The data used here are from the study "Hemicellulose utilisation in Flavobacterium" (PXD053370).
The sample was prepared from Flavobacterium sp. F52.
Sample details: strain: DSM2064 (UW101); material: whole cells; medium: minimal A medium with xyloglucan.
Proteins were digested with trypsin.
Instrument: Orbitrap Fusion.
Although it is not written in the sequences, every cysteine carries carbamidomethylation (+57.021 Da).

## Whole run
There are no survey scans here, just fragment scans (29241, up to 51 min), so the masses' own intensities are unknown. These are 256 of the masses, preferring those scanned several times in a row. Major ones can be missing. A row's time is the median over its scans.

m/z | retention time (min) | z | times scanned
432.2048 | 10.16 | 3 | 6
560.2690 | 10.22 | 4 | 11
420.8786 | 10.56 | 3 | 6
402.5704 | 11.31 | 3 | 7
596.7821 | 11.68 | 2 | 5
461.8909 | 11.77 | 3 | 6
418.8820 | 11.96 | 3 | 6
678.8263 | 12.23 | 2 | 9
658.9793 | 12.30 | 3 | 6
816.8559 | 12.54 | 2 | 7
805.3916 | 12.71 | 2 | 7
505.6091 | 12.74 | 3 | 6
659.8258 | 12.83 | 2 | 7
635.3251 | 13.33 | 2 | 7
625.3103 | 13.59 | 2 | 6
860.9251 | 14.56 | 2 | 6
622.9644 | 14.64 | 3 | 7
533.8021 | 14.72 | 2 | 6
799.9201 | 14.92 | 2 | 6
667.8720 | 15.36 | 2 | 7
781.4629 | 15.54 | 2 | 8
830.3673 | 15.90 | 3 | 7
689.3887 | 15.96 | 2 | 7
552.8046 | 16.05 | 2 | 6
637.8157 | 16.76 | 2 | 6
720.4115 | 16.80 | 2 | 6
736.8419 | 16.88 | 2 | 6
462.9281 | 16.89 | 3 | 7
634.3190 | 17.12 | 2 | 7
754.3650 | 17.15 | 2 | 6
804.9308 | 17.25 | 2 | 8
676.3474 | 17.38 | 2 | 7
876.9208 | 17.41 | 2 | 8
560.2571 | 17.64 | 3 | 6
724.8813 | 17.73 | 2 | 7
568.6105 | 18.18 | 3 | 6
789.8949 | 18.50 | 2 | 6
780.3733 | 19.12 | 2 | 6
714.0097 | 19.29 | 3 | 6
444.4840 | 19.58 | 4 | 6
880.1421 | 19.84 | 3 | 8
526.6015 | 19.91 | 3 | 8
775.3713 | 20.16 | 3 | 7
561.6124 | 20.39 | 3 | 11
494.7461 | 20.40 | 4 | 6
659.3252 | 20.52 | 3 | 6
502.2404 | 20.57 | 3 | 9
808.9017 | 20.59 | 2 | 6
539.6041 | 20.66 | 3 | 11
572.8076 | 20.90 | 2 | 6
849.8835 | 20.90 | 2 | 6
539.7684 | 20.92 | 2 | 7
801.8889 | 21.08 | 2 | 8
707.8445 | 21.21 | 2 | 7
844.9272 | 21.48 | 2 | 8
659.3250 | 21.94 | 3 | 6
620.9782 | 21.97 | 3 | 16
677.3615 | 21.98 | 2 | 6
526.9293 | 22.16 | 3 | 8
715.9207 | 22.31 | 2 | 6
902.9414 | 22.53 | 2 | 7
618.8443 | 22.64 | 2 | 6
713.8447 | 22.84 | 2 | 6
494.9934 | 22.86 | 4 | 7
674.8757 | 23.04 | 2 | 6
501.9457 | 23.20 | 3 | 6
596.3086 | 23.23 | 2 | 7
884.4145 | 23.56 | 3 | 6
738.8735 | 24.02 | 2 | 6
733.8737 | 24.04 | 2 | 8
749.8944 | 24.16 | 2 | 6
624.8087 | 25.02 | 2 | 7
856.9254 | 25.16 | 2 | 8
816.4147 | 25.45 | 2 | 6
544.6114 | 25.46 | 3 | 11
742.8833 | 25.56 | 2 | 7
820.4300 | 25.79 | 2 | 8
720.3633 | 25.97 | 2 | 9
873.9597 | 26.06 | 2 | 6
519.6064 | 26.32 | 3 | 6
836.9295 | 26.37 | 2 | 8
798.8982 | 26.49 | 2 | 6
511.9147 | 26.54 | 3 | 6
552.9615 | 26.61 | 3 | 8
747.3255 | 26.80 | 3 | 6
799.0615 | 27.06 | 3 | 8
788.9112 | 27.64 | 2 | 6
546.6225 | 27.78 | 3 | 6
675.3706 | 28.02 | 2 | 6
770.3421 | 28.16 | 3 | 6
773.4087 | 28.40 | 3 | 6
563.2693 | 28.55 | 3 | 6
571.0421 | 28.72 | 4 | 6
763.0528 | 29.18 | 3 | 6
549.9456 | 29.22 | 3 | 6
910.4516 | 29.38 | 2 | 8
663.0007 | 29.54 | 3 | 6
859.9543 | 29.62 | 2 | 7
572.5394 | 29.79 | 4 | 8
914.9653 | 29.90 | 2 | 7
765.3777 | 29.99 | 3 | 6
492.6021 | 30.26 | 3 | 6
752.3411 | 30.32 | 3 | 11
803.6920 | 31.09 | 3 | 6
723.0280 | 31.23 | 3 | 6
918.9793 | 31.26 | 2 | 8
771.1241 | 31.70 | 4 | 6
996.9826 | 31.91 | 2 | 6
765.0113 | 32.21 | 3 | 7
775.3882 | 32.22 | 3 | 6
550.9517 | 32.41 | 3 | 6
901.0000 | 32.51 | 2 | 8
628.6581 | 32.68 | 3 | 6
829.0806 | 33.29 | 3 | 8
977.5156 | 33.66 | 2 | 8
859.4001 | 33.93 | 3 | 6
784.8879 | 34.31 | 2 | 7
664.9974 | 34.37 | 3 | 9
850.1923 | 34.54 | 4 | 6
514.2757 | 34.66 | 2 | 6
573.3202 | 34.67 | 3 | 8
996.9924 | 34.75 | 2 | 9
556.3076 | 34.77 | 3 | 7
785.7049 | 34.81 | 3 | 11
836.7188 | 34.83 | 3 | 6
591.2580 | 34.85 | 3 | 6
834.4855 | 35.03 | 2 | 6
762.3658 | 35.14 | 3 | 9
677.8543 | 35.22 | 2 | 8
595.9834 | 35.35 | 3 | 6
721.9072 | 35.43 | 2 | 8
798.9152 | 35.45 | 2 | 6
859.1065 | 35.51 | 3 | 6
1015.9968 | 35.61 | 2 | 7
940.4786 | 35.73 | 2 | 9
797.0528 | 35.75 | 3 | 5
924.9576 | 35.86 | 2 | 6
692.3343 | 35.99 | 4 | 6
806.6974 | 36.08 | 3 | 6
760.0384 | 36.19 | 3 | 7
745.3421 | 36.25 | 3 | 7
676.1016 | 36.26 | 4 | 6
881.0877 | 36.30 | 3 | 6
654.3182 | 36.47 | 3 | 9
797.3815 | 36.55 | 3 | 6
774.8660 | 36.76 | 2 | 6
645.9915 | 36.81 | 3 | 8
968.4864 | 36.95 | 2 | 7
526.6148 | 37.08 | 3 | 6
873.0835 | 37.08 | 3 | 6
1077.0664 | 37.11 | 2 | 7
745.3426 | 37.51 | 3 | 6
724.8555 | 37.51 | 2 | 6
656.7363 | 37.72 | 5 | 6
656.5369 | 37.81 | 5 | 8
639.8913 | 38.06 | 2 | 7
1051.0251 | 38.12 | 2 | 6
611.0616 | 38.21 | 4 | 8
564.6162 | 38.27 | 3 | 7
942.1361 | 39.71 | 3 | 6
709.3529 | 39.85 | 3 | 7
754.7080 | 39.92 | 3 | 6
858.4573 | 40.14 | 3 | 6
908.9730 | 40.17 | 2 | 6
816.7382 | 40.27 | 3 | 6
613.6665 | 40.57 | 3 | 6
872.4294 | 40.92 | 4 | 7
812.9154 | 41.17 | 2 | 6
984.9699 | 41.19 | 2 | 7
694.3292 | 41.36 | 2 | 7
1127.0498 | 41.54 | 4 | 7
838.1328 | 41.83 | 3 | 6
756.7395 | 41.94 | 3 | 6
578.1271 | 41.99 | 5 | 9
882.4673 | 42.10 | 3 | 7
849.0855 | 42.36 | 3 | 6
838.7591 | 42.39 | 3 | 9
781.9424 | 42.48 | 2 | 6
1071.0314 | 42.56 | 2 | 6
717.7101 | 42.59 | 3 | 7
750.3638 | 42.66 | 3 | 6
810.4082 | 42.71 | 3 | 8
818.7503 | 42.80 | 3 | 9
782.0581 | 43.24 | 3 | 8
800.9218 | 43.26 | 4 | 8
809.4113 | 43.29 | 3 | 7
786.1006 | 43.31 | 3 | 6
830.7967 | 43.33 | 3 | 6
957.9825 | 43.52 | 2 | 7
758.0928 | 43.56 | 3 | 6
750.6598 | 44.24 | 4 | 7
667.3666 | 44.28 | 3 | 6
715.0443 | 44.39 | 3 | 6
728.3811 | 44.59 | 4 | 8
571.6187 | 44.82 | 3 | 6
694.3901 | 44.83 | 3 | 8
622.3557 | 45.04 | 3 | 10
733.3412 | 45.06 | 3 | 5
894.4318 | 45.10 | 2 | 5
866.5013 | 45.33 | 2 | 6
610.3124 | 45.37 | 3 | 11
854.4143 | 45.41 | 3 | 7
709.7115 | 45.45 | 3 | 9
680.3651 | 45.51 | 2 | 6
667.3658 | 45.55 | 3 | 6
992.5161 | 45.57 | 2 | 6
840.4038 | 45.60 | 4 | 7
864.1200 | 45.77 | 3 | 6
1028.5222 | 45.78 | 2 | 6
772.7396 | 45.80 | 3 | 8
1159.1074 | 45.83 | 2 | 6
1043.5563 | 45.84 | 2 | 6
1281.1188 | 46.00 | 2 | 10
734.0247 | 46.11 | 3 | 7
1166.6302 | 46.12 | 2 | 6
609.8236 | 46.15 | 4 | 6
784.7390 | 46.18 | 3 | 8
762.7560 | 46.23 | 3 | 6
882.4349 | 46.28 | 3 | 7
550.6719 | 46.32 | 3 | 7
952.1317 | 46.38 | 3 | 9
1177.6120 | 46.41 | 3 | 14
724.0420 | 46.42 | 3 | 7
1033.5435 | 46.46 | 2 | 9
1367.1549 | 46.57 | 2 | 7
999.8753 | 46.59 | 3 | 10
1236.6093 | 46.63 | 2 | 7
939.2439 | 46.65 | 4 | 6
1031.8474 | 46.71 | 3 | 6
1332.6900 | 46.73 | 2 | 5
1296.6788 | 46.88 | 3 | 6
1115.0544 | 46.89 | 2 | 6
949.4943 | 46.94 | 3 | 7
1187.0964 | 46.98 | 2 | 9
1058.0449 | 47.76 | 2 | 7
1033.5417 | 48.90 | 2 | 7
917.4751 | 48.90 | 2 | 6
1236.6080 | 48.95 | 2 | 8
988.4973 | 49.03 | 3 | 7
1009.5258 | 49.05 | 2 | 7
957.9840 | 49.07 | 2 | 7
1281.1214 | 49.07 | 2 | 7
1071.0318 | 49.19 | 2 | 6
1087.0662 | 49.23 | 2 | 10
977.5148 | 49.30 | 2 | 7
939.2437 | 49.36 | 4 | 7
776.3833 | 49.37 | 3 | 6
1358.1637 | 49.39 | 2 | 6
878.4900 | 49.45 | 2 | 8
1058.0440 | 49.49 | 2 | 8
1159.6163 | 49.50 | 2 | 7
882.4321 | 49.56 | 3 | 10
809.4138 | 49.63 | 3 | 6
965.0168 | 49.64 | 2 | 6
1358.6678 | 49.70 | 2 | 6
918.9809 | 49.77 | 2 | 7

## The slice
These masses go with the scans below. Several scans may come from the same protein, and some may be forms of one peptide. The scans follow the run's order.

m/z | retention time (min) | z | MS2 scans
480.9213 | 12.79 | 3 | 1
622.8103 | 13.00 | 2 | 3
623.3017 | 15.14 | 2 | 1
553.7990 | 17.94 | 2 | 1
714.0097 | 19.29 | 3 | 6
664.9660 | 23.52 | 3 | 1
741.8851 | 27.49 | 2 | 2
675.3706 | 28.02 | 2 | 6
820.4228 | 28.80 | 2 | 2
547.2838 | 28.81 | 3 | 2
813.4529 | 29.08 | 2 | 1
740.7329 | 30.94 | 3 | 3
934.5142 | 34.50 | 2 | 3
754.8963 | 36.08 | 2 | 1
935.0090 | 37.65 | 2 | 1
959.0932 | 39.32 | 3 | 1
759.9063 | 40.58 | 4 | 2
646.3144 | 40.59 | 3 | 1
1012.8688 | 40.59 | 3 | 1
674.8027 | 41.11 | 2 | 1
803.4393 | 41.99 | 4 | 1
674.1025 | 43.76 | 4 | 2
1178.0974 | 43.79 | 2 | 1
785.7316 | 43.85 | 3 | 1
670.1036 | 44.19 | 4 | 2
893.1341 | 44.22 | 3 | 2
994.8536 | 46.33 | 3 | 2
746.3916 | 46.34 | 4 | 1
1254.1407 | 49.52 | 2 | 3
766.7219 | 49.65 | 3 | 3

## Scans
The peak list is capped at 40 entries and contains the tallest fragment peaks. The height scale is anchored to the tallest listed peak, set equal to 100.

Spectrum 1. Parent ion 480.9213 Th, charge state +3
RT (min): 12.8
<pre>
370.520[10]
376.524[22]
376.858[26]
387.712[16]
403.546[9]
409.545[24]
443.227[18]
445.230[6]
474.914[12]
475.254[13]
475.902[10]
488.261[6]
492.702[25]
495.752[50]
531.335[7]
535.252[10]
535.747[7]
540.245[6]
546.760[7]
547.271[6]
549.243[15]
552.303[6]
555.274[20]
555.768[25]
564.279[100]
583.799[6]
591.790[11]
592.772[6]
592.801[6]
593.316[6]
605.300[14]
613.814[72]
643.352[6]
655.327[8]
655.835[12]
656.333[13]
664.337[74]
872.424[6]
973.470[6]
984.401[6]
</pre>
Marked peaks: 531.335 y4, 387.712 y6(2+), 445.230 y7(2+), 495.752 y8(2+), 564.279 y9(2+), 376.524 y9(3+), 613.814 y10(2+), 409.545 y10(3+), 664.337 y11(2+), 443.227 y11(3+), 555.768 b10(2+), 643.352 y5-17, 872.424 y7-17, 973.470 y8-17, 555.274 y9-18(2+), 605.300 y10-17(2+), 655.327 y11-18(2+), 474.914 parent-18(3+), 376.858 y9(3+) isotope, 655.835 y11-18(2+) isotope, 656.333 y11-18(2+) 2nd isotope
First choice: ITVHTDNESIRR (confident, 99%)

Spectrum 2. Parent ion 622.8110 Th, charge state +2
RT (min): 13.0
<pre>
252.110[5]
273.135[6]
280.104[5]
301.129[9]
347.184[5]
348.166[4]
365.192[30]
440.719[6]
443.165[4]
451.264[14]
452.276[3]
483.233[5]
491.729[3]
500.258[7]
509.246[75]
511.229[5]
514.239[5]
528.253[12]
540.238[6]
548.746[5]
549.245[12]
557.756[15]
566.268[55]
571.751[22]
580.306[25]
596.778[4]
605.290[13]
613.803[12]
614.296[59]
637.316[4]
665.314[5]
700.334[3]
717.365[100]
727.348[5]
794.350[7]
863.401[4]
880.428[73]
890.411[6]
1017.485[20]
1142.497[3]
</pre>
Marked peaks: 451.264 y3, 580.306 y4, 717.365 y5, 880.428 y6, 440.719 y6(2+), 1017.485 y7, 509.246 y7(2+), 566.268 y8(2+), 365.192 b3, 528.253 b4, 665.314 b5, 794.350 b6, 700.334 y5-17, 863.401 y6-17, 557.756 y8-17(2+), 347.184 b3-18, 348.166 b3-17, 511.229 b4-17, 890.411 b7-17, 500.258 a4, 637.316 a5, 613.803 parent-18(2+), 614.296 parent-17(2+), 252.110 internal-NH, 273.135 internal-HY-28, 301.129 internal-HY
First choice: INHYHELYR (confident, 99%)

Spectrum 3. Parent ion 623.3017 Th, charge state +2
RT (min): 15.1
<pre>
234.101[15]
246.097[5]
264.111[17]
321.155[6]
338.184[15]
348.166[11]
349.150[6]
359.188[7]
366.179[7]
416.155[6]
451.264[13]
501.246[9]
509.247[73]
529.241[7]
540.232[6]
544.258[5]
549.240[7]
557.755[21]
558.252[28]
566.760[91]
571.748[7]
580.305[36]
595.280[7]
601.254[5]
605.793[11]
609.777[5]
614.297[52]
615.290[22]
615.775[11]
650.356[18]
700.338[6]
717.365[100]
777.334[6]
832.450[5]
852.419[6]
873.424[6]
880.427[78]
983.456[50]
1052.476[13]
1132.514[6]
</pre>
Against scan 2, this peptide measures about 0.98 Da heavier. The peaks in common include that scan's y3, y4, y5, y6 and y7(2+). Moved by the same mass, divided by the ion's charge: that scan's b3 to 366.179, b4 to 529.241, y8(2+) to 566.760.
Marked peaks: 338.184 y2, 451.264 y3, 580.305 y4, 717.365 y5, 359.188 y5(2+), 880.427 y6, 509.247 y7(2+), 1132.514 y8, 566.760 y8(2+), 366.179 b3, 529.241 b4, 321.155 y2-17, 700.338 y5-17, 557.755 y8-18(2+), 558.252 y8-17(2+), 348.166 b3-18, 349.150 b3-17, 777.334 b6-18, 501.246 a4, 614.297 parent-18(2+), 416.155 internal-N(deam)HY
First choice: IN(deam)HYHELYR (confident, 99%)

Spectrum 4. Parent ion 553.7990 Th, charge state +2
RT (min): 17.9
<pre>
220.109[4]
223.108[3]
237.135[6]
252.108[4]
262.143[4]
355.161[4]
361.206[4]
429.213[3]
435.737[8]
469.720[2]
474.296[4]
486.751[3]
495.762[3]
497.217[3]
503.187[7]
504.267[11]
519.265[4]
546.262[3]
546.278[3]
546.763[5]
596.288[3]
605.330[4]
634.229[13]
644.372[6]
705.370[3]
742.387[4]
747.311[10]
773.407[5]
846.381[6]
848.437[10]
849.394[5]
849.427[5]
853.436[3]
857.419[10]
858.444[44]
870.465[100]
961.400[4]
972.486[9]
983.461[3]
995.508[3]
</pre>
Marked peaks: 644.372 y5, 773.407 y6, 870.465 y7, 435.737 y7(2+), 504.267 y8(2+), 237.135 b2, 853.436 y7-17, 355.161 internal-PEQ
First choice: VHPEQLIDR (confident, 99%)
Protein: Pyrroline-5-carboxylate reductase (proC, A0ABY0LCJ0, Flavobacterium anhuiense)
Probable co-eluting peptide: SYDHMLVDK (2+, m/z 554.26): 361.206 y3, 503.187 b4, 605.330 y5, 634.229 b5, 742.387 y6, 747.311 b6, 846.381 b7, 857.419 y7

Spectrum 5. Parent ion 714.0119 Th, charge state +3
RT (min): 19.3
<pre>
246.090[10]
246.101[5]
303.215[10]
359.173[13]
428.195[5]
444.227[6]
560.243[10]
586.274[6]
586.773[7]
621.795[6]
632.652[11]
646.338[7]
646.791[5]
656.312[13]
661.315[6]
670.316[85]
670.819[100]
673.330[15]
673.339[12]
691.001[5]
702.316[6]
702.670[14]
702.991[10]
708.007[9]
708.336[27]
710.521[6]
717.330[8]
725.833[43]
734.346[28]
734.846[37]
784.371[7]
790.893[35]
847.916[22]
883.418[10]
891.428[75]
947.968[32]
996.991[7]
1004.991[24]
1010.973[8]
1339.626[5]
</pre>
Marked peaks: -
First choice: none found

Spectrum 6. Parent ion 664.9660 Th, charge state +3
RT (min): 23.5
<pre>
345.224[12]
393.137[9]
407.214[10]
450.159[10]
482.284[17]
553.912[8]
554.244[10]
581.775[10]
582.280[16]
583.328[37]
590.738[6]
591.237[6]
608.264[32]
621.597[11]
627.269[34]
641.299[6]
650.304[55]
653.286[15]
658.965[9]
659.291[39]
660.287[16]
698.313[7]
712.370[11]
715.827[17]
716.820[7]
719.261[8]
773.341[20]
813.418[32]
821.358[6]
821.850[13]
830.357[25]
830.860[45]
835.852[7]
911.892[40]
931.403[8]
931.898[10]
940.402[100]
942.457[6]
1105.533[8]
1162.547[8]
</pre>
Marked peaks: 345.224 y3, 482.284 y4, 583.328 y5, 712.370 y6, 813.418 y7, 407.214 y7(2+), 942.457 y8, 1105.533 y9, 1162.547 y10, 581.775 y10(2+), 650.304 y11(2+), 715.827 y12(2+), 773.341 y13(2+), 830.357 y14(2+), 553.912 y14(3+), 911.892 y15(2+), 608.264 y15(3+), 940.402 y16(2+), 627.269 y16(3+), 590.738 b10(2+), 641.299 y11-18(2+), 821.358 y14-18(2+), 821.850 y14-17(2+), 931.403 y16-18(2+), 931.898 y16-17(2+), 658.965 parent-18(3+), 659.291 parent-17(3+), 393.137 internal-YND, 450.159 internal-GYND, 554.244 y14(3+) isotope, 591.237 b10(2+) isotope, 830.860 y14(2+) isotope
First choice: LGYNDMHGYETETHIGR (confident, 99%)

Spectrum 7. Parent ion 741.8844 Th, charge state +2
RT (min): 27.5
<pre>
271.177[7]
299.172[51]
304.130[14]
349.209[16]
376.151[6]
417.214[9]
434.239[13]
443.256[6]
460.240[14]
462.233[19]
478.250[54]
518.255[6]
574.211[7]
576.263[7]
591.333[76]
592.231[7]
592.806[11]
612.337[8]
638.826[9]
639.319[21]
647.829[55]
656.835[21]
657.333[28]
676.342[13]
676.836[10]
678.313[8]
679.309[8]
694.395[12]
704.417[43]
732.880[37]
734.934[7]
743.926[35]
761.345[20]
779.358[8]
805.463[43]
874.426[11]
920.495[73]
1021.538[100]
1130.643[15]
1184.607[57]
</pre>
Marked peaks: 349.209 y3, 478.250 y4, 591.333 y5, 704.417 y6, 805.463 y7, 920.495 y8, 1021.538 y9, 1184.607 y10, 592.806 y10(2+), 656.835 y11(2+), 299.172 b3, 462.233 b4, 678.313 b6, 779.358 b7, 460.240 y4-18, 647.829 y11-18(2+), 676.342 y12-18(2+), 676.836 y12-17(2+), 761.345 b7-18, 874.426 b8-18, 271.177 a3, 434.239 a4, 732.880 parent-18(2+), 657.333 y11(2+) isotope
First choice: LGQYTDTIIETTK (confident, 99%)

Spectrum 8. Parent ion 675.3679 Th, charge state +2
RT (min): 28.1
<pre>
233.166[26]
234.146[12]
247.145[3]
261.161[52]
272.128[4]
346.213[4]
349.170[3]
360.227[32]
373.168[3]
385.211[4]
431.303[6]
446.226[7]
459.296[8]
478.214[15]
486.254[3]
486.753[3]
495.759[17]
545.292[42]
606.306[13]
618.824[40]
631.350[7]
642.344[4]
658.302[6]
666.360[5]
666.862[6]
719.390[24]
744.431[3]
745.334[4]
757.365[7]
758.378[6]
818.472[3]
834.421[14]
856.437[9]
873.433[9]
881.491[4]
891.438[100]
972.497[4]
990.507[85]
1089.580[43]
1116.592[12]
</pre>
Marked peaks: 234.146 y2, 349.170 y3, 478.214 y4, 606.306 y5, 719.390 y6, 834.421 y7, 891.438 y8, 446.226 y8(2+), 990.507 y9, 495.759 y9(2+), 1089.580 y10, 545.292 y10(2+), 618.824 y11(2+), 261.161 b2, 360.227 b3, 459.296 b4, 631.350 b6, 744.431 b7, 1116.592 b10, 873.433 y8-18, 972.497 y9-18, 486.753 y9-18(2+), 233.166 a2, 431.303 a4, 666.360 parent-18(2+), 666.862 parent-17(2+), 247.145 internal-FV, 346.213 internal-FVV, 373.168 internal-KED, 486.254 internal-DLKE
First choice: LFVVGDLKEDSK (confident, 99%)

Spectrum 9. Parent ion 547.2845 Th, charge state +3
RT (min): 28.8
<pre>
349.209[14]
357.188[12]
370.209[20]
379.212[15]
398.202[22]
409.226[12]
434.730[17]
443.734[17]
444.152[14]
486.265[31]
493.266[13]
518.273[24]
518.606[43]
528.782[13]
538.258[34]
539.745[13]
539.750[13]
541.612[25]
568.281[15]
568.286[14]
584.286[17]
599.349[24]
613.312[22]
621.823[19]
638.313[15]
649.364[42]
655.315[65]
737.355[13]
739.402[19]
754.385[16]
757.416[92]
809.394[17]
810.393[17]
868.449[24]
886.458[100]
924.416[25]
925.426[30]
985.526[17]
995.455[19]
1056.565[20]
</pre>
Marked peaks: 349.209 y3, 486.265 y4, 599.349 y5, 757.416 y7, 379.212 y7(2+), 886.458 y8, 443.734 y8(2+), 985.526 y9, 493.266 y9(2+), 1056.565 y10, 528.782 y10(2+), 621.823 y11(2+), 518.273 y14(3+), 398.202 b4, 584.286 b5, 655.315 b6, 754.385 b7, 739.402 y7-18, 370.209 y7-18(2+), 868.449 y8-18, 434.730 y8-18(2+), 613.312 y11-17(2+), 737.355 b7-17, 541.612 parent-17(3+), 357.188 internal-VWA, 568.286 internal-PNVWA, 518.606 y14(3+) isotope
First choice: SPNVWAVEGTLHTTK (confident, 99%)

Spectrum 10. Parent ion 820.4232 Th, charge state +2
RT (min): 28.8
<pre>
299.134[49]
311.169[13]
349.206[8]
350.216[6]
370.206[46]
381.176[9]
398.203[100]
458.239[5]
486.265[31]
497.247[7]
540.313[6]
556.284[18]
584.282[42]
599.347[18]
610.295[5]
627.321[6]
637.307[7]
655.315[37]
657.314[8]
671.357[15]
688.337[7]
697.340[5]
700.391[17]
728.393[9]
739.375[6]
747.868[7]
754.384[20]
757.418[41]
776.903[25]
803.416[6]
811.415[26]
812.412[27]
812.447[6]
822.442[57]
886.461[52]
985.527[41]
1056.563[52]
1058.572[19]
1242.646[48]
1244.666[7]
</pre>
Same neutral mass as scan 9, in a different charge state and at about the same time. Recurring here: that scan's b7, y3, y4, y5, y7, y8, y9 and y10.
Marked peaks: 349.206 y3, 486.265 y4, 599.347 y5, 700.391 y6, 757.418 y7, 886.461 y8, 985.527 y9, 1056.563 y10, 1242.646 y11, 671.357 y12(2+), 776.903 y14(2+), 299.134 b3, 398.203 b4, 584.282 b5, 655.315 b6, 754.384 b7, 370.206 y7-18(2+), 381.176 b4-17, 637.307 b6-18, 688.337 b13-17(2+), 556.284 a5, 627.321 a6, 811.415 parent-18(2+), 311.169 internal-PNV, 497.247 internal-PNVW
First choice: SPNVWAVEGTLHTTK (confident, 99%)

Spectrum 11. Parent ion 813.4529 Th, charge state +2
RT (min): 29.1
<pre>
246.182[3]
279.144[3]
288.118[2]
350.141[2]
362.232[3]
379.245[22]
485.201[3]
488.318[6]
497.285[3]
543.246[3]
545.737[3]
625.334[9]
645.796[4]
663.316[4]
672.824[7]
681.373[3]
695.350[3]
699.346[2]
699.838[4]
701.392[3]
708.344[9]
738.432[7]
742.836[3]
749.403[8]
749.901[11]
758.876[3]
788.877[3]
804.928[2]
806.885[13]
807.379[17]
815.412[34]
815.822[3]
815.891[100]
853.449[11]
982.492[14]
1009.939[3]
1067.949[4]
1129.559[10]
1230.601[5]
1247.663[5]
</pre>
Marked peaks: 488.318 y4, 1247.663 y11, 749.403 y13(2+), 379.245 b3, 804.928 parent-17(2+), 749.901 y13(2+) isotope
First choice: KHLPTMLTTDLSLR (tentative, 60%) / none of these (tentative, 40%)
Protein: Catalase-peroxidase (katG, A0AAC9D5R6, Flavobacterium anhuiense), if the peptide is right

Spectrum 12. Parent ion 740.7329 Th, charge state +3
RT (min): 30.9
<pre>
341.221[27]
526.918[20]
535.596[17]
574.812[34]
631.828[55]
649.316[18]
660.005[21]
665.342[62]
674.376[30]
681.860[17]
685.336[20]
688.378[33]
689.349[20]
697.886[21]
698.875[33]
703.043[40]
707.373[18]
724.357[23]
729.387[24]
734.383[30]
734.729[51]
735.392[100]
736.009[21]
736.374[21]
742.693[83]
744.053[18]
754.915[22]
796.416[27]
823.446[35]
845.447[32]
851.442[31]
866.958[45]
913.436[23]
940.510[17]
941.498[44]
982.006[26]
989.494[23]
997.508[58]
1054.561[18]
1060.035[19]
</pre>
Marked peaks: 845.447 y8, 754.915 y14(2+), 823.446 y15(2+), 866.958 y16(2+), 940.510 y17(2+), 997.508 y18(2+), 665.342 y18(3+), 703.043 y19(3+), 341.221 b3, 574.812 b10(2+), 631.828 b11(2+), 688.378 b12(2+), 941.498 y9-17, 1054.561 y10-18, 851.442 b15-17(2+), 734.729 parent-18(3+)
First choice: LLNFSHIVSHNLNTQAGNIK (fairly confident, 90%)
Protein: histidine kinase (NU08_3225, A0A444VW75, Flavobacterium anhuiense)

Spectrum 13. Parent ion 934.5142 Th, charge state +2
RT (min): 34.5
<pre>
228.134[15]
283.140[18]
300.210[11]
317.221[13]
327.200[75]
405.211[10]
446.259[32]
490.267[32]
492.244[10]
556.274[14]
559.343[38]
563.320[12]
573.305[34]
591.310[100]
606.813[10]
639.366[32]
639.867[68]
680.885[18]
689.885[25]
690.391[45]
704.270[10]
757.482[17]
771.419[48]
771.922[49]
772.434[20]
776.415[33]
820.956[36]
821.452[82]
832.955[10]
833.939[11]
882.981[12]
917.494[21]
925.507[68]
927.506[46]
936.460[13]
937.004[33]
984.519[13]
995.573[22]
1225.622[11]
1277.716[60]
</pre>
Marked peaks: 317.221 y3, 446.259 y4, 559.343 y5, 757.482 y7, 995.573 y9, 1277.716 y12, 639.366 y12(2+), 689.885 y13(2+), 771.419 y14(2+), 820.956 y15(2+), 228.134 b2, 327.200 b3, 490.267 b4, 591.310 b5, 556.274 b10(2+), 776.415 b14(2+), 832.955 b15(2+), 680.885 y13-18(2+), 573.305 b5-18, 563.320 a5, 925.507 parent-18(2+), 283.140 internal-PNA, 771.922 y14(2+) isotope
First choice: NLVYTPNAHTVVIELGK (confident, 99%)
Protein: Large ribosomal subunit protein bL25 (rplY, A0AAC9D188, Flavobacterium anhuiense)

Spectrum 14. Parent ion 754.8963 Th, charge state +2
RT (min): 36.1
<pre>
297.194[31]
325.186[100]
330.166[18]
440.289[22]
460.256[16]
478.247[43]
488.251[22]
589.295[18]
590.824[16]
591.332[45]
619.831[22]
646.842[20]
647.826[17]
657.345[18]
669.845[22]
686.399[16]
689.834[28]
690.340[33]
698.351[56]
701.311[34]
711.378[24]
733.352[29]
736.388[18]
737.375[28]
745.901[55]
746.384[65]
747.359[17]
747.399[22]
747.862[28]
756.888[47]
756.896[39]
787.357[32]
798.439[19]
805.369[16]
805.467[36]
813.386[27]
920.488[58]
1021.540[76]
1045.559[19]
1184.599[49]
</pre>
Marked peaks: -
First choice: none found

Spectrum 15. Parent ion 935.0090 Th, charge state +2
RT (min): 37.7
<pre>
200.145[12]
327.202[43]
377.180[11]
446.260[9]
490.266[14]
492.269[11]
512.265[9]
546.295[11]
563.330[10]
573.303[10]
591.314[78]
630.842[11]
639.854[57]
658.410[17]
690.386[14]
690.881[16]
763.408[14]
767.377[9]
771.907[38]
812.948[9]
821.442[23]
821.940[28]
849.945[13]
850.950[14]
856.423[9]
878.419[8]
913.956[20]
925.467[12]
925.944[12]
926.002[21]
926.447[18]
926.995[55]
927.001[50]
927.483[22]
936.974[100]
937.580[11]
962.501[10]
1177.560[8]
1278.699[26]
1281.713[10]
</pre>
Compared with scan 13, this peptide measures about 0.99 Da heavier. The peaks in common include that scan's b3, b4, b5 and y4. Shifted by that mass, divided by the ion's charge: scan 13's y12 to 1278.699, y12(2+) to 639.854, y13(2+) to 690.386, y14(2+) to 771.907, y15(2+) to 821.442.
Marked peaks: 446.260 y4, 658.410 y6, 1278.699 y12, 639.854 y12(2+), 690.386 y13(2+), 771.907 y14(2+), 821.442 y15(2+), 327.202 b3, 490.266 b4, 591.314 b5, 630.842 y12-18(2+), 573.303 b5-18, 856.423 b8-18, 926.002 parent-18(2+), 690.881 y13(2+) isotope, 821.940 y15(2+) isotope
First choice: NLVYTPN(deam)AHTVVIELGK (leaning, 75%) / none of these (doubtful, 25%)
Protein: Large ribosomal subunit protein bL25 (rplY, A0AAC9D188, Flavobacterium anhuiense), if the peptide is right

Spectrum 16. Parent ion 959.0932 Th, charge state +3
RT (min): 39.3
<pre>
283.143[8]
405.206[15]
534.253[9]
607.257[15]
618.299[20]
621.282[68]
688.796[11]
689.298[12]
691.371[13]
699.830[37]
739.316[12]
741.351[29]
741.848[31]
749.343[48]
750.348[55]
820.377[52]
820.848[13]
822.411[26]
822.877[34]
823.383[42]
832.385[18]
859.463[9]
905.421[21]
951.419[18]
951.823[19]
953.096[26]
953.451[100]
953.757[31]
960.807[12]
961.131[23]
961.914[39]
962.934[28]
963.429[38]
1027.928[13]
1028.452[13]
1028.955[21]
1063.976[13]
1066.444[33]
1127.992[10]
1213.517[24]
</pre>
Marked peaks: 405.206 y3, 534.253 y4, 621.282 y5, 749.343 y6, 820.377 y7, 951.419 y8, 1066.444 y9, 1213.517 y10, 607.257 y10(2+), 688.796 y11(2+), 739.316 y12(2+), 820.848 y13(2+), 961.914 y16(2+), 691.371 b6, 822.411 b7, 953.451 b8, 618.299 b11(2+), 699.830 b12(2+), 750.348 b13(2+), 905.421 b15(2+), 962.934 b16(2+), 1028.452 b17(2+), 1063.976 b18(2+), 1127.992 b19(2+), 741.351 b13-18(2+), 741.848 b13-17(2+), 822.877 b14-18(2+), 823.383 b14-17(2+), 953.096 parent-18(3+), 689.298 y11(2+) isotope, 963.429 b16(2+) isotope, 1028.955 b17(2+) isotope
First choice: KGYQTIMMPGQYTYFDMAQSETER (confident, 99%)

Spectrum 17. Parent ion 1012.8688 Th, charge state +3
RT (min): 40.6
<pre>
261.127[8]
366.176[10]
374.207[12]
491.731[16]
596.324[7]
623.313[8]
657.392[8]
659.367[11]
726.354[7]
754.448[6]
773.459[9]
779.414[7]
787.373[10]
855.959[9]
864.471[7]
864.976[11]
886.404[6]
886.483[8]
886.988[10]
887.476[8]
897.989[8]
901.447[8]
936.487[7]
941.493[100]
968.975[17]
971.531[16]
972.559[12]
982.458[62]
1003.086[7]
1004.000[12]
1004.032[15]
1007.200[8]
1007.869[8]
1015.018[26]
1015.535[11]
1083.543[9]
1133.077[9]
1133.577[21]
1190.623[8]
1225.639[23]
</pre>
Marked peaks: 982.458 y8, 491.731 y8(2+), 726.354 y13(2+), 968.975 y18(2+), 1083.543 y20(2+), 1133.077 y21(2+), 941.493 y26(3+), 659.367 b6, 972.559 b9, 886.483 b17(2+), 971.531 b19(2+), 754.448 b7-18, 1007.200 parent-17(3+), 374.207 internal-LPY, 657.392 internal-PYIALV, 886.988 b17(2+) isotope, 1133.577 y21(2+) isotope
First choice: TLPYIALVTKPGVTMADLGIPDDNEHKK (fairly confident, 90%)
Protein: Uncharacterized protein (BB050_01623, A0A1G5C2L7, Flavobacterium anhuiense)

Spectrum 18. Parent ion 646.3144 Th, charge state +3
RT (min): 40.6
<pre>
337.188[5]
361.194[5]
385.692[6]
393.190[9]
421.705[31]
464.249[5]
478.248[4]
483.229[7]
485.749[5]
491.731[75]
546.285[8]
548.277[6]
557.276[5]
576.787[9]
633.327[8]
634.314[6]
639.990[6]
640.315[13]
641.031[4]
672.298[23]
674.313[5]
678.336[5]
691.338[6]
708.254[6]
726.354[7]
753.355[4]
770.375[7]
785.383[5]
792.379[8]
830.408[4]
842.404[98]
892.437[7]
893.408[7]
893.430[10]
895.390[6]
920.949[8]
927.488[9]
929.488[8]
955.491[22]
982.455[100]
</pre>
Relative to scan 17, the neutral mass is about 1099.66 Da lighter. Shared peaks include that scan's y8, y8(2+) and y13(2+).
Marked peaks: 770.375 y6, 385.692 y6(2+), 982.455 y8, 491.731 y8(2+), 548.277 y9(2+), 576.787 y10(2+), 633.327 y11(2+), 726.354 y13(2+), 557.276 b6, 672.298 b7, 785.383 b8, 842.404 b9, 955.491 b10, 753.355 y6-17, 337.188 b4-18, 927.488 a10, 640.315 parent-18(3+), 708.254 internal-PDDNEH
First choice: PGVTMADLGIPDDNEHKK (fairly confident, 90%)
Protein: Uncharacterized protein (BB050_01623, A0A1G5C2L7, Flavobacterium anhuiense)

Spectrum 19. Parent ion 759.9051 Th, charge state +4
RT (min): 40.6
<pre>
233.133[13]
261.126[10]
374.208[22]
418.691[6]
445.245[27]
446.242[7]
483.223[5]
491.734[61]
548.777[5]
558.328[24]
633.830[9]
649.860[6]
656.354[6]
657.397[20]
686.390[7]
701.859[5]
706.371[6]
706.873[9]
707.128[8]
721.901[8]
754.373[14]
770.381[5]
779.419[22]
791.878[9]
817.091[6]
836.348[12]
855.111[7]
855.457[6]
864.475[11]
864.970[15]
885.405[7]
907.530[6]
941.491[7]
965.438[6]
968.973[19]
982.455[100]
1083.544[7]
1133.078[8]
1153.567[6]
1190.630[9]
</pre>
Same neutral mass as scan 17, in a different charge state and at about the same time. The peaks in common include scan 17's y8, y8(2+), y18(2+), y20(2+), y21(2+) and y26(3+).
Marked peaks: 770.381 y6, 885.405 y7, 982.455 y8, 491.734 y8(2+), 791.878 y14(2+), 968.973 y18(2+), 1083.544 y20(2+), 1133.078 y21(2+), 817.091 y23(3+), 941.491 y26(3+), 706.371 y26(4+), 965.438 y8-17, 483.223 y8-17(2+), 374.208 internal-LPY, 445.245 internal-PYIA, 558.328 internal-PYIAL, 657.397 internal-PYIALV
First choice: TLPYIALVTKPGVTMADLGIPDDNEHKK (fairly confident, 90%)
Protein: Uncharacterized protein (BB050_01623, A0A1G5C2L7, Flavobacterium anhuiense)

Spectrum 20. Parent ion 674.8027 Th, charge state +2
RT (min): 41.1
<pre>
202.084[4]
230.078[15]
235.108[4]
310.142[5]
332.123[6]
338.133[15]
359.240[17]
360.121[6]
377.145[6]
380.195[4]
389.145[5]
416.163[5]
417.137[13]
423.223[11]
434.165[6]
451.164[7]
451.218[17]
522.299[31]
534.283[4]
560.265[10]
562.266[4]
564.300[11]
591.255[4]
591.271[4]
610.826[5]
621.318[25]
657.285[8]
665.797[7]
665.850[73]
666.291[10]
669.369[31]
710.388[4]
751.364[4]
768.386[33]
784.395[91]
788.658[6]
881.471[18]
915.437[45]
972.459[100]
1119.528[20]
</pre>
Marked peaks: 359.240 y3, 522.299 y4, 669.369 y5, 784.395 y6, 915.437 y7, 972.459 y8, 1119.528 y9, 560.265 y9(2+), 230.078 b2, 377.145 b3, 434.165 b4, 360.121 b3-17, 417.137 b4-17, 202.084 a2, 665.797 parent-18(2+), 666.291 parent-17(2+), 235.108 internal-YA, 451.164 internal-FGMD
First choice: DNFGMDFYALR (confident, 99%)

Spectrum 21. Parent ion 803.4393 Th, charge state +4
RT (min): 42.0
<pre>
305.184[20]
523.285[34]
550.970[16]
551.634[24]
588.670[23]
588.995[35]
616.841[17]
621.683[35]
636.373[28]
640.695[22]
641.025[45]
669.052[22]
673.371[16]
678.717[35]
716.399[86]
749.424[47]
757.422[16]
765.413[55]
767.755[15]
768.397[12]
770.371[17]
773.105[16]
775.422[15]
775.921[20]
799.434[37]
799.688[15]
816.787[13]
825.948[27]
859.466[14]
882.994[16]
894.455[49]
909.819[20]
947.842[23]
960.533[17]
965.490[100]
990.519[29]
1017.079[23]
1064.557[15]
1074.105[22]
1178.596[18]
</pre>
Marked peaks: 305.184 y3, 523.285 y5, 636.373 y6, 765.413 y7, 894.455 y8, 965.490 y9, 1064.557 y10, 1178.596 y11, 990.519 y19(2+), 909.819 y26(3+), 673.371 b12(2+), 757.422 b14(2+), 825.948 b15(2+), 550.970 b15(3+), 588.670 b16(3+), 621.683 b17(3+), 960.533 b18(2+), 640.695 b18(3+), 1017.079 b19(2+), 1074.105 b20(2+), 716.399 b20(3+), 749.424 b21(3+), 773.105 b22(3+), 641.025 b18(3+) isotope
First choice: IKELSELAPLHNPAHLVGINVAEEIFASAK (confident, 99%)

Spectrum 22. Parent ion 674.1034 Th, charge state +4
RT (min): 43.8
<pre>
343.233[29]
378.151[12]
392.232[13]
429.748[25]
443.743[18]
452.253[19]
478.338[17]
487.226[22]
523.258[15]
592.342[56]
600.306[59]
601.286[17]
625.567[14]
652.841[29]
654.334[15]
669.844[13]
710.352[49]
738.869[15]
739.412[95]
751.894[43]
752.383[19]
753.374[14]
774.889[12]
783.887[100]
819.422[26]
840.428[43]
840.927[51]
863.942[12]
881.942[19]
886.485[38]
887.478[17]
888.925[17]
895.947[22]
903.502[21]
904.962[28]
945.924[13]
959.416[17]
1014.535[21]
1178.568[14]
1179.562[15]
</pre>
Marked peaks: 343.233 y3, 819.422 y7, 652.841 y11(2+), 710.352 y12(2+), 783.887 y13(2+), 840.428 y14(2+), 592.342 b5, 739.412 b6, 886.485 b7, 443.743 b7(2+), 1014.535 b8, 774.889 y13-18(2+), 895.947 y15-17(2+), 669.844 parent-17(4+), 840.927 y14(2+) isotope
First choice: ILHIDFFQLFDDKEITM(ox)EVPVK (fairly confident, 90%)
Protein: Large ribosomal subunit protein bL25 (rplY, A0AAC9D188, Flavobacterium anhuiense)

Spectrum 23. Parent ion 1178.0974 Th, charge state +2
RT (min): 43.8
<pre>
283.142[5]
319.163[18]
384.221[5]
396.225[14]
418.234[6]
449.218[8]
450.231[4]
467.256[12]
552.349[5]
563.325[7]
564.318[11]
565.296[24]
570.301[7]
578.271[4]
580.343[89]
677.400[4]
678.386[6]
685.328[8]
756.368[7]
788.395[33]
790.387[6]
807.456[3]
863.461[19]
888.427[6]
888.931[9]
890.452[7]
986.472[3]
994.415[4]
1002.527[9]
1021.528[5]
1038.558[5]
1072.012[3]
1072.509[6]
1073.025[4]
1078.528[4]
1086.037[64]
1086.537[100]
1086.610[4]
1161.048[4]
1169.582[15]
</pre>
Marked peaks: 449.218 y4, 788.395 y7, 1002.527 y9, 888.427 y16(2+), 1086.037 y20(2+), 467.256 b5, 580.343 b6, 677.400 b7, 1038.558 b10, 450.231 b5-17, 1021.528 b10-17, 552.349 a6, 1169.582 parent-17(2+), 396.225 internal-LPAN, 888.931 y16(2+) isotope, 1086.537 y20(2+) isotope
First choice: ALPANLPDFVEADITPLEMGNK (fairly confident, 90%)
Protein: Large ribosomal subunit protein bL25 (rplY, A0AAC9D188, Flavobacterium anhuiense)
Probable co-eluting peptide: NVGIWDADSNM(ox)YLGQIFVNGK (2+, m/z 1179.07): 384.221 b4, 570.301 b5, 685.328 b6, 756.368 b7

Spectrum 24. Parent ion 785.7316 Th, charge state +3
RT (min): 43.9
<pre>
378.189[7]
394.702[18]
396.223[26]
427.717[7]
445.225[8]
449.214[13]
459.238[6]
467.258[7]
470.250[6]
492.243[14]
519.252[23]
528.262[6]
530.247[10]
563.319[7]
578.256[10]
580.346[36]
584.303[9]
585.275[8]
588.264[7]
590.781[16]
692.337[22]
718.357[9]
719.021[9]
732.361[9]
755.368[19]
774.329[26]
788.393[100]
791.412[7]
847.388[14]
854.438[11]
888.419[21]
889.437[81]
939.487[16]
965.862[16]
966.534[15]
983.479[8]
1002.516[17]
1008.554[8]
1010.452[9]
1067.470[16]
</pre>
Same neutral mass as scan 23, in a different charge state and at about the same time. Shared peaks include scan 23's b5, b6, y4, y7, y9 and y16(2+).
Marked peaks: 449.214 y4, 578.256 y5, 788.393 y7, 394.702 y7(2+), 889.437 y8, 445.225 y8(2+), 1002.516 y9, 888.419 y16(2+), 467.258 b5, 580.346 b6, 939.487 b9, 563.319 b6-17, 396.223 internal-LPAN, 588.264 internal-PDFVE
First choice: ALPANLPDFVEADITPLEMGNK (fairly confident, 90%)
Protein: Large ribosomal subunit protein bL25 (rplY, A0AAC9D188, Flavobacterium anhuiense)

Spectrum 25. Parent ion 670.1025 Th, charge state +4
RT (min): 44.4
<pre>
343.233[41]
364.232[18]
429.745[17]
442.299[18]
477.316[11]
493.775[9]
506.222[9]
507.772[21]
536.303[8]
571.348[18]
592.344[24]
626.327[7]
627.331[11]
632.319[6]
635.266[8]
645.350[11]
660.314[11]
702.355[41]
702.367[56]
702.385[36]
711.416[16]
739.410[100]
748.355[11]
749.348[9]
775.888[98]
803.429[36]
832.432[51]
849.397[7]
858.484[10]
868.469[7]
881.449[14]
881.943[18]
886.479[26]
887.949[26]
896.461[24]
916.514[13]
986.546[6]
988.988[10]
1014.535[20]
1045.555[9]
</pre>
Compared with scan 22, this peptide measures about 16.00 Da lighter. Recurring here: scan 22's b5, b6, b7, b8 and y3. Shifted by that mass, divided by the ion's charge: scan 22's y7 to 803.429, y12(2+) to 702.355, y13(2+) to 775.888, y14(2+) to 832.432.
Marked peaks: 343.233 y3, 442.299 y4, 571.348 y5, 702.385 y6, 803.429 y7, 916.514 y8, 1045.555 y9, 702.355 y12(2+), 775.888 y13(2+), 832.432 y14(2+), 896.461 y15(2+), 364.232 b3, 477.316 b4, 592.344 b5, 739.410 b6, 886.479 b7, 1014.535 b8, 507.772 b8(2+), 881.449 b14(2+), 887.949 y15-17(2+), 868.469 b7-18, 711.416 a6, 858.484 a7, 986.546 a8, 506.222 internal-FDDK, 881.943 b14(2+) isotope
First choice: ILHIDFFQLFDDKEITMEVPVK (confident, 99%)
Protein: Large ribosomal subunit protein bL25 (rplY, A0AAC9D188, Flavobacterium anhuiense)

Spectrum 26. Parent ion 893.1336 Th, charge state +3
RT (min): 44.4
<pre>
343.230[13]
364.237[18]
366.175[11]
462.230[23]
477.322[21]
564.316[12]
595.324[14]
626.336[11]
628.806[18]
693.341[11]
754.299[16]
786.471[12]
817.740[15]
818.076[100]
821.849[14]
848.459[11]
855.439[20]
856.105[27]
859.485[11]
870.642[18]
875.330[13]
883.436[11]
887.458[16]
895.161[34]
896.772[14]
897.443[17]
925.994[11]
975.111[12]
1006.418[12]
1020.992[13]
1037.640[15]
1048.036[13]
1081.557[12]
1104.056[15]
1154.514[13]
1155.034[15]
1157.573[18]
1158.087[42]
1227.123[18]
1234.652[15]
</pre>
The same neutral mass as scan 25, in a different charge state and at about the same time. Recurring here: that scan's b3, b4 and y3.
Marked peaks: 343.230 y3, 1157.573 y19(2+), 855.439 y21(3+), 364.237 b3, 477.322 b4, 564.316 b9(2+), 693.341 y12-18(2+), 887.458 parent-17(3+)
First choice: ILHIDFFQLFDDKEITMEVPVK (tentative, 60%) / none of these (tentative, 40%)
Protein: Large ribosomal subunit protein bL25 (rplY, A0AAC9D188, Flavobacterium anhuiense), if the peptide is right

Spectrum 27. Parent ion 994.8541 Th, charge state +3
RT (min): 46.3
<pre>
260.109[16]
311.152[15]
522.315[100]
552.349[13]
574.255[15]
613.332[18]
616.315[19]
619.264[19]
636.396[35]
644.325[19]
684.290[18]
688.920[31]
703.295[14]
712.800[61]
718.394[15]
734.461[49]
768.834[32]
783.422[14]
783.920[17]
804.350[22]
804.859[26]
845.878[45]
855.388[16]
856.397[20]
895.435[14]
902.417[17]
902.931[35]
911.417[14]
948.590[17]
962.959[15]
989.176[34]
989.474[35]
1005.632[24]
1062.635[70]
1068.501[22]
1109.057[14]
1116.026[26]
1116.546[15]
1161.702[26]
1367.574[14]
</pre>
Marked peaks: 522.315 y4, 734.461 y6, 948.590 y8, 1005.632 y9, 1062.635 y10, 1161.702 y11, 644.325 b6, 768.834 b14(2+), 804.350 b15(2+), 911.417 b17(2+), 989.474 b19(2+), 1068.501 b21(2+), 703.295 b13-18(2+), 845.878 b16-18(2+), 902.417 b17-18(2+), 1116.026 b22-18(2+), 1116.546 b22-17(2+), 989.176 parent-17(3+), 804.859 b15(2+) isotope
First choice: EGISKEEMMEAMGIATLVGGTIVIPHLR (fairly confident, 90%)

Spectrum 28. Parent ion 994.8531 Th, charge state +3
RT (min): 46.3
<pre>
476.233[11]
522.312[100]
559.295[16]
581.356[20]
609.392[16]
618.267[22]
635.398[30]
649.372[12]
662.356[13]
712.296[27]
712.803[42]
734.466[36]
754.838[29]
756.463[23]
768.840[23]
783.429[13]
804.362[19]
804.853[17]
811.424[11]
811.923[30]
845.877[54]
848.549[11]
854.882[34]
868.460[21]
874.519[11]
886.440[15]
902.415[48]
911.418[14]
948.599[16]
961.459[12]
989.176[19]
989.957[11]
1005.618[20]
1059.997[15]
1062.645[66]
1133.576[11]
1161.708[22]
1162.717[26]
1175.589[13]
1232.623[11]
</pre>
Same precursor as scan 27 and at about the same time. Recurring here: scan 27's b15(2+), b17(2+), y4, y6, y8, y9, y10 and y11.
Marked peaks: 522.312 y4, 635.398 y5, 734.466 y6, 948.599 y8, 1005.618 y9, 1062.645 y10, 1161.708 y11, 581.356 y11(2+), 874.519 y17(2+), 618.267 b11(2+), 712.296 b13(2+), 768.840 b14(2+), 804.362 b15(2+), 854.882 b16(2+), 911.418 b17(2+), 845.877 b16-18(2+), 902.415 b17-18(2+), 1059.997 b21-17(2+), 989.176 parent-17(3+), 712.803 b13(2+) isotope, 1162.717 y11 isotope
First choice: EGISKEEMMEAMGIATLVGGTIVIPHLR (fairly confident, 90%)

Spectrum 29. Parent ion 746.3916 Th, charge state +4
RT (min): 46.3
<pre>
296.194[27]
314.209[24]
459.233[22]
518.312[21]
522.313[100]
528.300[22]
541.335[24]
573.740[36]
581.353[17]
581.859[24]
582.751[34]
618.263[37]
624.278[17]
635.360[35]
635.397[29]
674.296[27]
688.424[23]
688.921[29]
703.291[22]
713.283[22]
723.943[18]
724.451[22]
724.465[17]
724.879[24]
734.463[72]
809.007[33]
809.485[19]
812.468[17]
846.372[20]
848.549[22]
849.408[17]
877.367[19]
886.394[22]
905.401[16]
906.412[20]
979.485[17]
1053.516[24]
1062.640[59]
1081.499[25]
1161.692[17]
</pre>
The same neutral mass as scan 28, in a different charge state and at about the same time. Shared peaks include that scan's b11(2+), y4, y5, y6, y10, y11 and y11(2+).
Marked peaks: 522.313 y4, 635.397 y5, 734.463 y6, 1062.640 y10, 1161.692 y11, 581.353 y11(2+), 688.424 y13(2+), 723.943 y14(2+), 809.007 y16(2+), 582.751 b10(2+), 618.263 b11(2+), 886.394 b8-18, 573.740 b10-18(2+), 703.291 b13-18(2+), 846.372 b16-17(2+), 296.194 internal-TLV-18, 314.209 internal-TLV, 581.859 y11(2+) isotope, 688.921 y13(2+) isotope
First choice: EGISKEEMMEAMGIATLVGGTIVIPHLR (fairly confident, 90%)

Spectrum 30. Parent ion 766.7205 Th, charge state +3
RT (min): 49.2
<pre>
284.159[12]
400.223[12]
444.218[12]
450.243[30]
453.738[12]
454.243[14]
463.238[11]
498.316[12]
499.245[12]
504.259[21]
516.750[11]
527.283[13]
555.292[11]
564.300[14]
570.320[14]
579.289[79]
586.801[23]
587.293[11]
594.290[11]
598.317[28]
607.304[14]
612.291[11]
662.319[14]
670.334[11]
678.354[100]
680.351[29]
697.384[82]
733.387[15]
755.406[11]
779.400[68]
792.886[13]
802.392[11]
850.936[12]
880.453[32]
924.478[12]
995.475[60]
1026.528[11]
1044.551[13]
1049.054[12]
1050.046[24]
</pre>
Marked peaks: 450.243 y3, 579.289 y4, 678.354 y5, 779.400 y6, 880.453 y7, 995.475 y8, 527.283 b5, 598.317 b6, 697.384 b7, 670.334 y11-17(2+), 680.351 b7-17, 924.478 b10-18, 570.320 a6
First choice: VLDAQAVGTSTFLDTTVEFQR (fairly confident, 90%)
Protein: Uncharacterized protein (BB050_01623, A0A1G5C2L7, Flavobacterium anhuiense)

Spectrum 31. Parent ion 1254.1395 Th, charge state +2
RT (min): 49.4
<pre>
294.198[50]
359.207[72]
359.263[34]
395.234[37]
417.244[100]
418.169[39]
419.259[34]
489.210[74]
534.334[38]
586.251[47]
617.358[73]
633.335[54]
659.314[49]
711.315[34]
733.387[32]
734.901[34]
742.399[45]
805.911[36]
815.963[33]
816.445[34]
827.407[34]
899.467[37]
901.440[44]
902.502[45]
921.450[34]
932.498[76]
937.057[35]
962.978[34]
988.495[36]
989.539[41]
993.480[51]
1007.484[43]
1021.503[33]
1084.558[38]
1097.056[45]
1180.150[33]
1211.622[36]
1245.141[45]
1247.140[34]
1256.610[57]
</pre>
Marked peaks: 617.358 y6, 418.169 b4, 489.210 b5, 659.314 b7, 901.440 b9, 1245.141 parent-18(2+)
First choice: ASMQAGIEIGFDSNTALAIAAQTVK (tentative, 60%) / none of these (tentative, 40%)
Protein: Pyrroline-5-carboxylate reductase (proC, A0ABY0LCJ0, Flavobacterium anhuiense), if the peptide is right

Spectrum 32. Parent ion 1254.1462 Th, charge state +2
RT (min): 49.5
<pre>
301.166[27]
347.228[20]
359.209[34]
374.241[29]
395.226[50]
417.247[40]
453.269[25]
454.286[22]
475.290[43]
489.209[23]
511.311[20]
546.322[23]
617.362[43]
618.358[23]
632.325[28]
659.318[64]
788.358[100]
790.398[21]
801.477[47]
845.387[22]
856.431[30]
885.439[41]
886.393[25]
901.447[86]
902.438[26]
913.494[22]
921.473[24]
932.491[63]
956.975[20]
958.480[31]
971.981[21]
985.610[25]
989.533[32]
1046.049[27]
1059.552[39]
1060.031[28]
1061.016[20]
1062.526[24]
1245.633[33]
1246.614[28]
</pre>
Marked peaks: 347.228 y3, 475.290 y4, 546.322 y5, 617.362 y6, 801.477 y8, 985.610 y10, 489.209 b5, 659.318 b7, 788.358 b8, 901.447 b9, 958.480 b10, 1245.633 parent-17(2+)
First choice: ASMQAGIEIGFDSNTALAIAAQTVK (fairly confident, 90%)
Protein: Pyrroline-5-carboxylate reductase (proC, A0ABY0LCJ0, Flavobacterium anhuiense)

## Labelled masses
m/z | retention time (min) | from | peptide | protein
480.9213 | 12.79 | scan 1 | ITVHTDNESIRR | -
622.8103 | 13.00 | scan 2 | INHYHELYR | -
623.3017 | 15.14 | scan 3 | IN(deam)HYHELYR | -
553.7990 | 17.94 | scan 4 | VHPEQLIDR | proC
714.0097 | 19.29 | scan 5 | not assigned | -
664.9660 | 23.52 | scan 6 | LGYNDMHGYETETHIGR | -
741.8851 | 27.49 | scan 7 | LGQYTDTIIETTK | -
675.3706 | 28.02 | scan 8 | LFVVGDLKEDSK | -
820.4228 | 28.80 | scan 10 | SPNVWAVEGTLHTTK | -
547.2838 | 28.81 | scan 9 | SPNVWAVEGTLHTTK | -
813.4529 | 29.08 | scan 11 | KHLPTMLTTDLSLR (uncertain) | katG, if the peptide is right
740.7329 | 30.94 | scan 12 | LLNFSHIVSHNLNTQAGNIK | histidine kinase (A0A444VW75)
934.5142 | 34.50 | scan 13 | NLVYTPNAHTVVIELGK | rplY
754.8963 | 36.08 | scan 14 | not assigned | -
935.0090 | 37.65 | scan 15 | NLVYTPN(deam)AHTVVIELGK (uncertain) | rplY, if the peptide is right
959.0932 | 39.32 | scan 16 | KGYQTIMMPGQYTYFDMAQSETER | -
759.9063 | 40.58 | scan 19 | TLPYIALVTKPGVTMADLGIPDDNEHKK | Uncharacterized protein (A0A1G5C2L7)
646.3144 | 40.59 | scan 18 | PGVTMADLGIPDDNEHKK | Uncharacterized protein (A0A1G5C2L7)
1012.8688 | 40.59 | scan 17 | TLPYIALVTKPGVTMADLGIPDDNEHKK | Uncharacterized protein (A0A1G5C2L7)
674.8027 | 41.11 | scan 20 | DNFGMDFYALR | -
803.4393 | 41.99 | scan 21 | IKELSELAPLHNPAHLVGINVAEEIFASAK | -
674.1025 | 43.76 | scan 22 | ILHIDFFQLFDDKEITM(ox)EVPVK | rplY
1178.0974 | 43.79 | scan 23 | ALPANLPDFVEADITPLEMGNK | rplY
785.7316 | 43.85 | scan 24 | ALPANLPDFVEADITPLEMGNK | rplY
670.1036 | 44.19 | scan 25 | ILHIDFFQLFDDKEITMEVPVK | rplY
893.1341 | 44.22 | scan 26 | ILHIDFFQLFDDKEITMEVPVK (uncertain) | rplY, if the peptide is right
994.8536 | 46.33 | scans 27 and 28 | EGISKEEMMEAMGIATLVGGTIVIPHLR | -
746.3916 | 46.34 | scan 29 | EGISKEEMMEAMGIATLVGGTIVIPHLR | -
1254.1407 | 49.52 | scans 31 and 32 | ASMQAGIEIGFDSNTALAIAAQTVK | proC
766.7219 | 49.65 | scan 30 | VLDAQAVGTSTFLDTTVEFQR | Uncharacterized protein (A0A1G5C2L7)

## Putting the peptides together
- Scans 4 and 32: 2 peptides of Pyrroline-5-carboxylate reductase (proC, A0ABY0LCJ0, Flavobacterium anhuiense). These scans cover residues 178-202 and 213-221 of its 258 residues. Scan 31 may belong here too.
- Scans 13, 22, 23, 24 and 25: 3 peptides of Large ribosomal subunit protein bL25 (rplY, A0AAC9D188, Flavobacterium anhuiense). These scans cover residues 50-66, 86-107 and 132-153 of its 203 residues. Scans 15 and 26 may belong here too.
- Scans 17, 18, 19 and 30: 3 peptides of Uncharacterized protein (BB050_01623, A0A1G5C2L7, Flavobacterium anhuiense). These scans cover residues 68-116 of its 150 residues.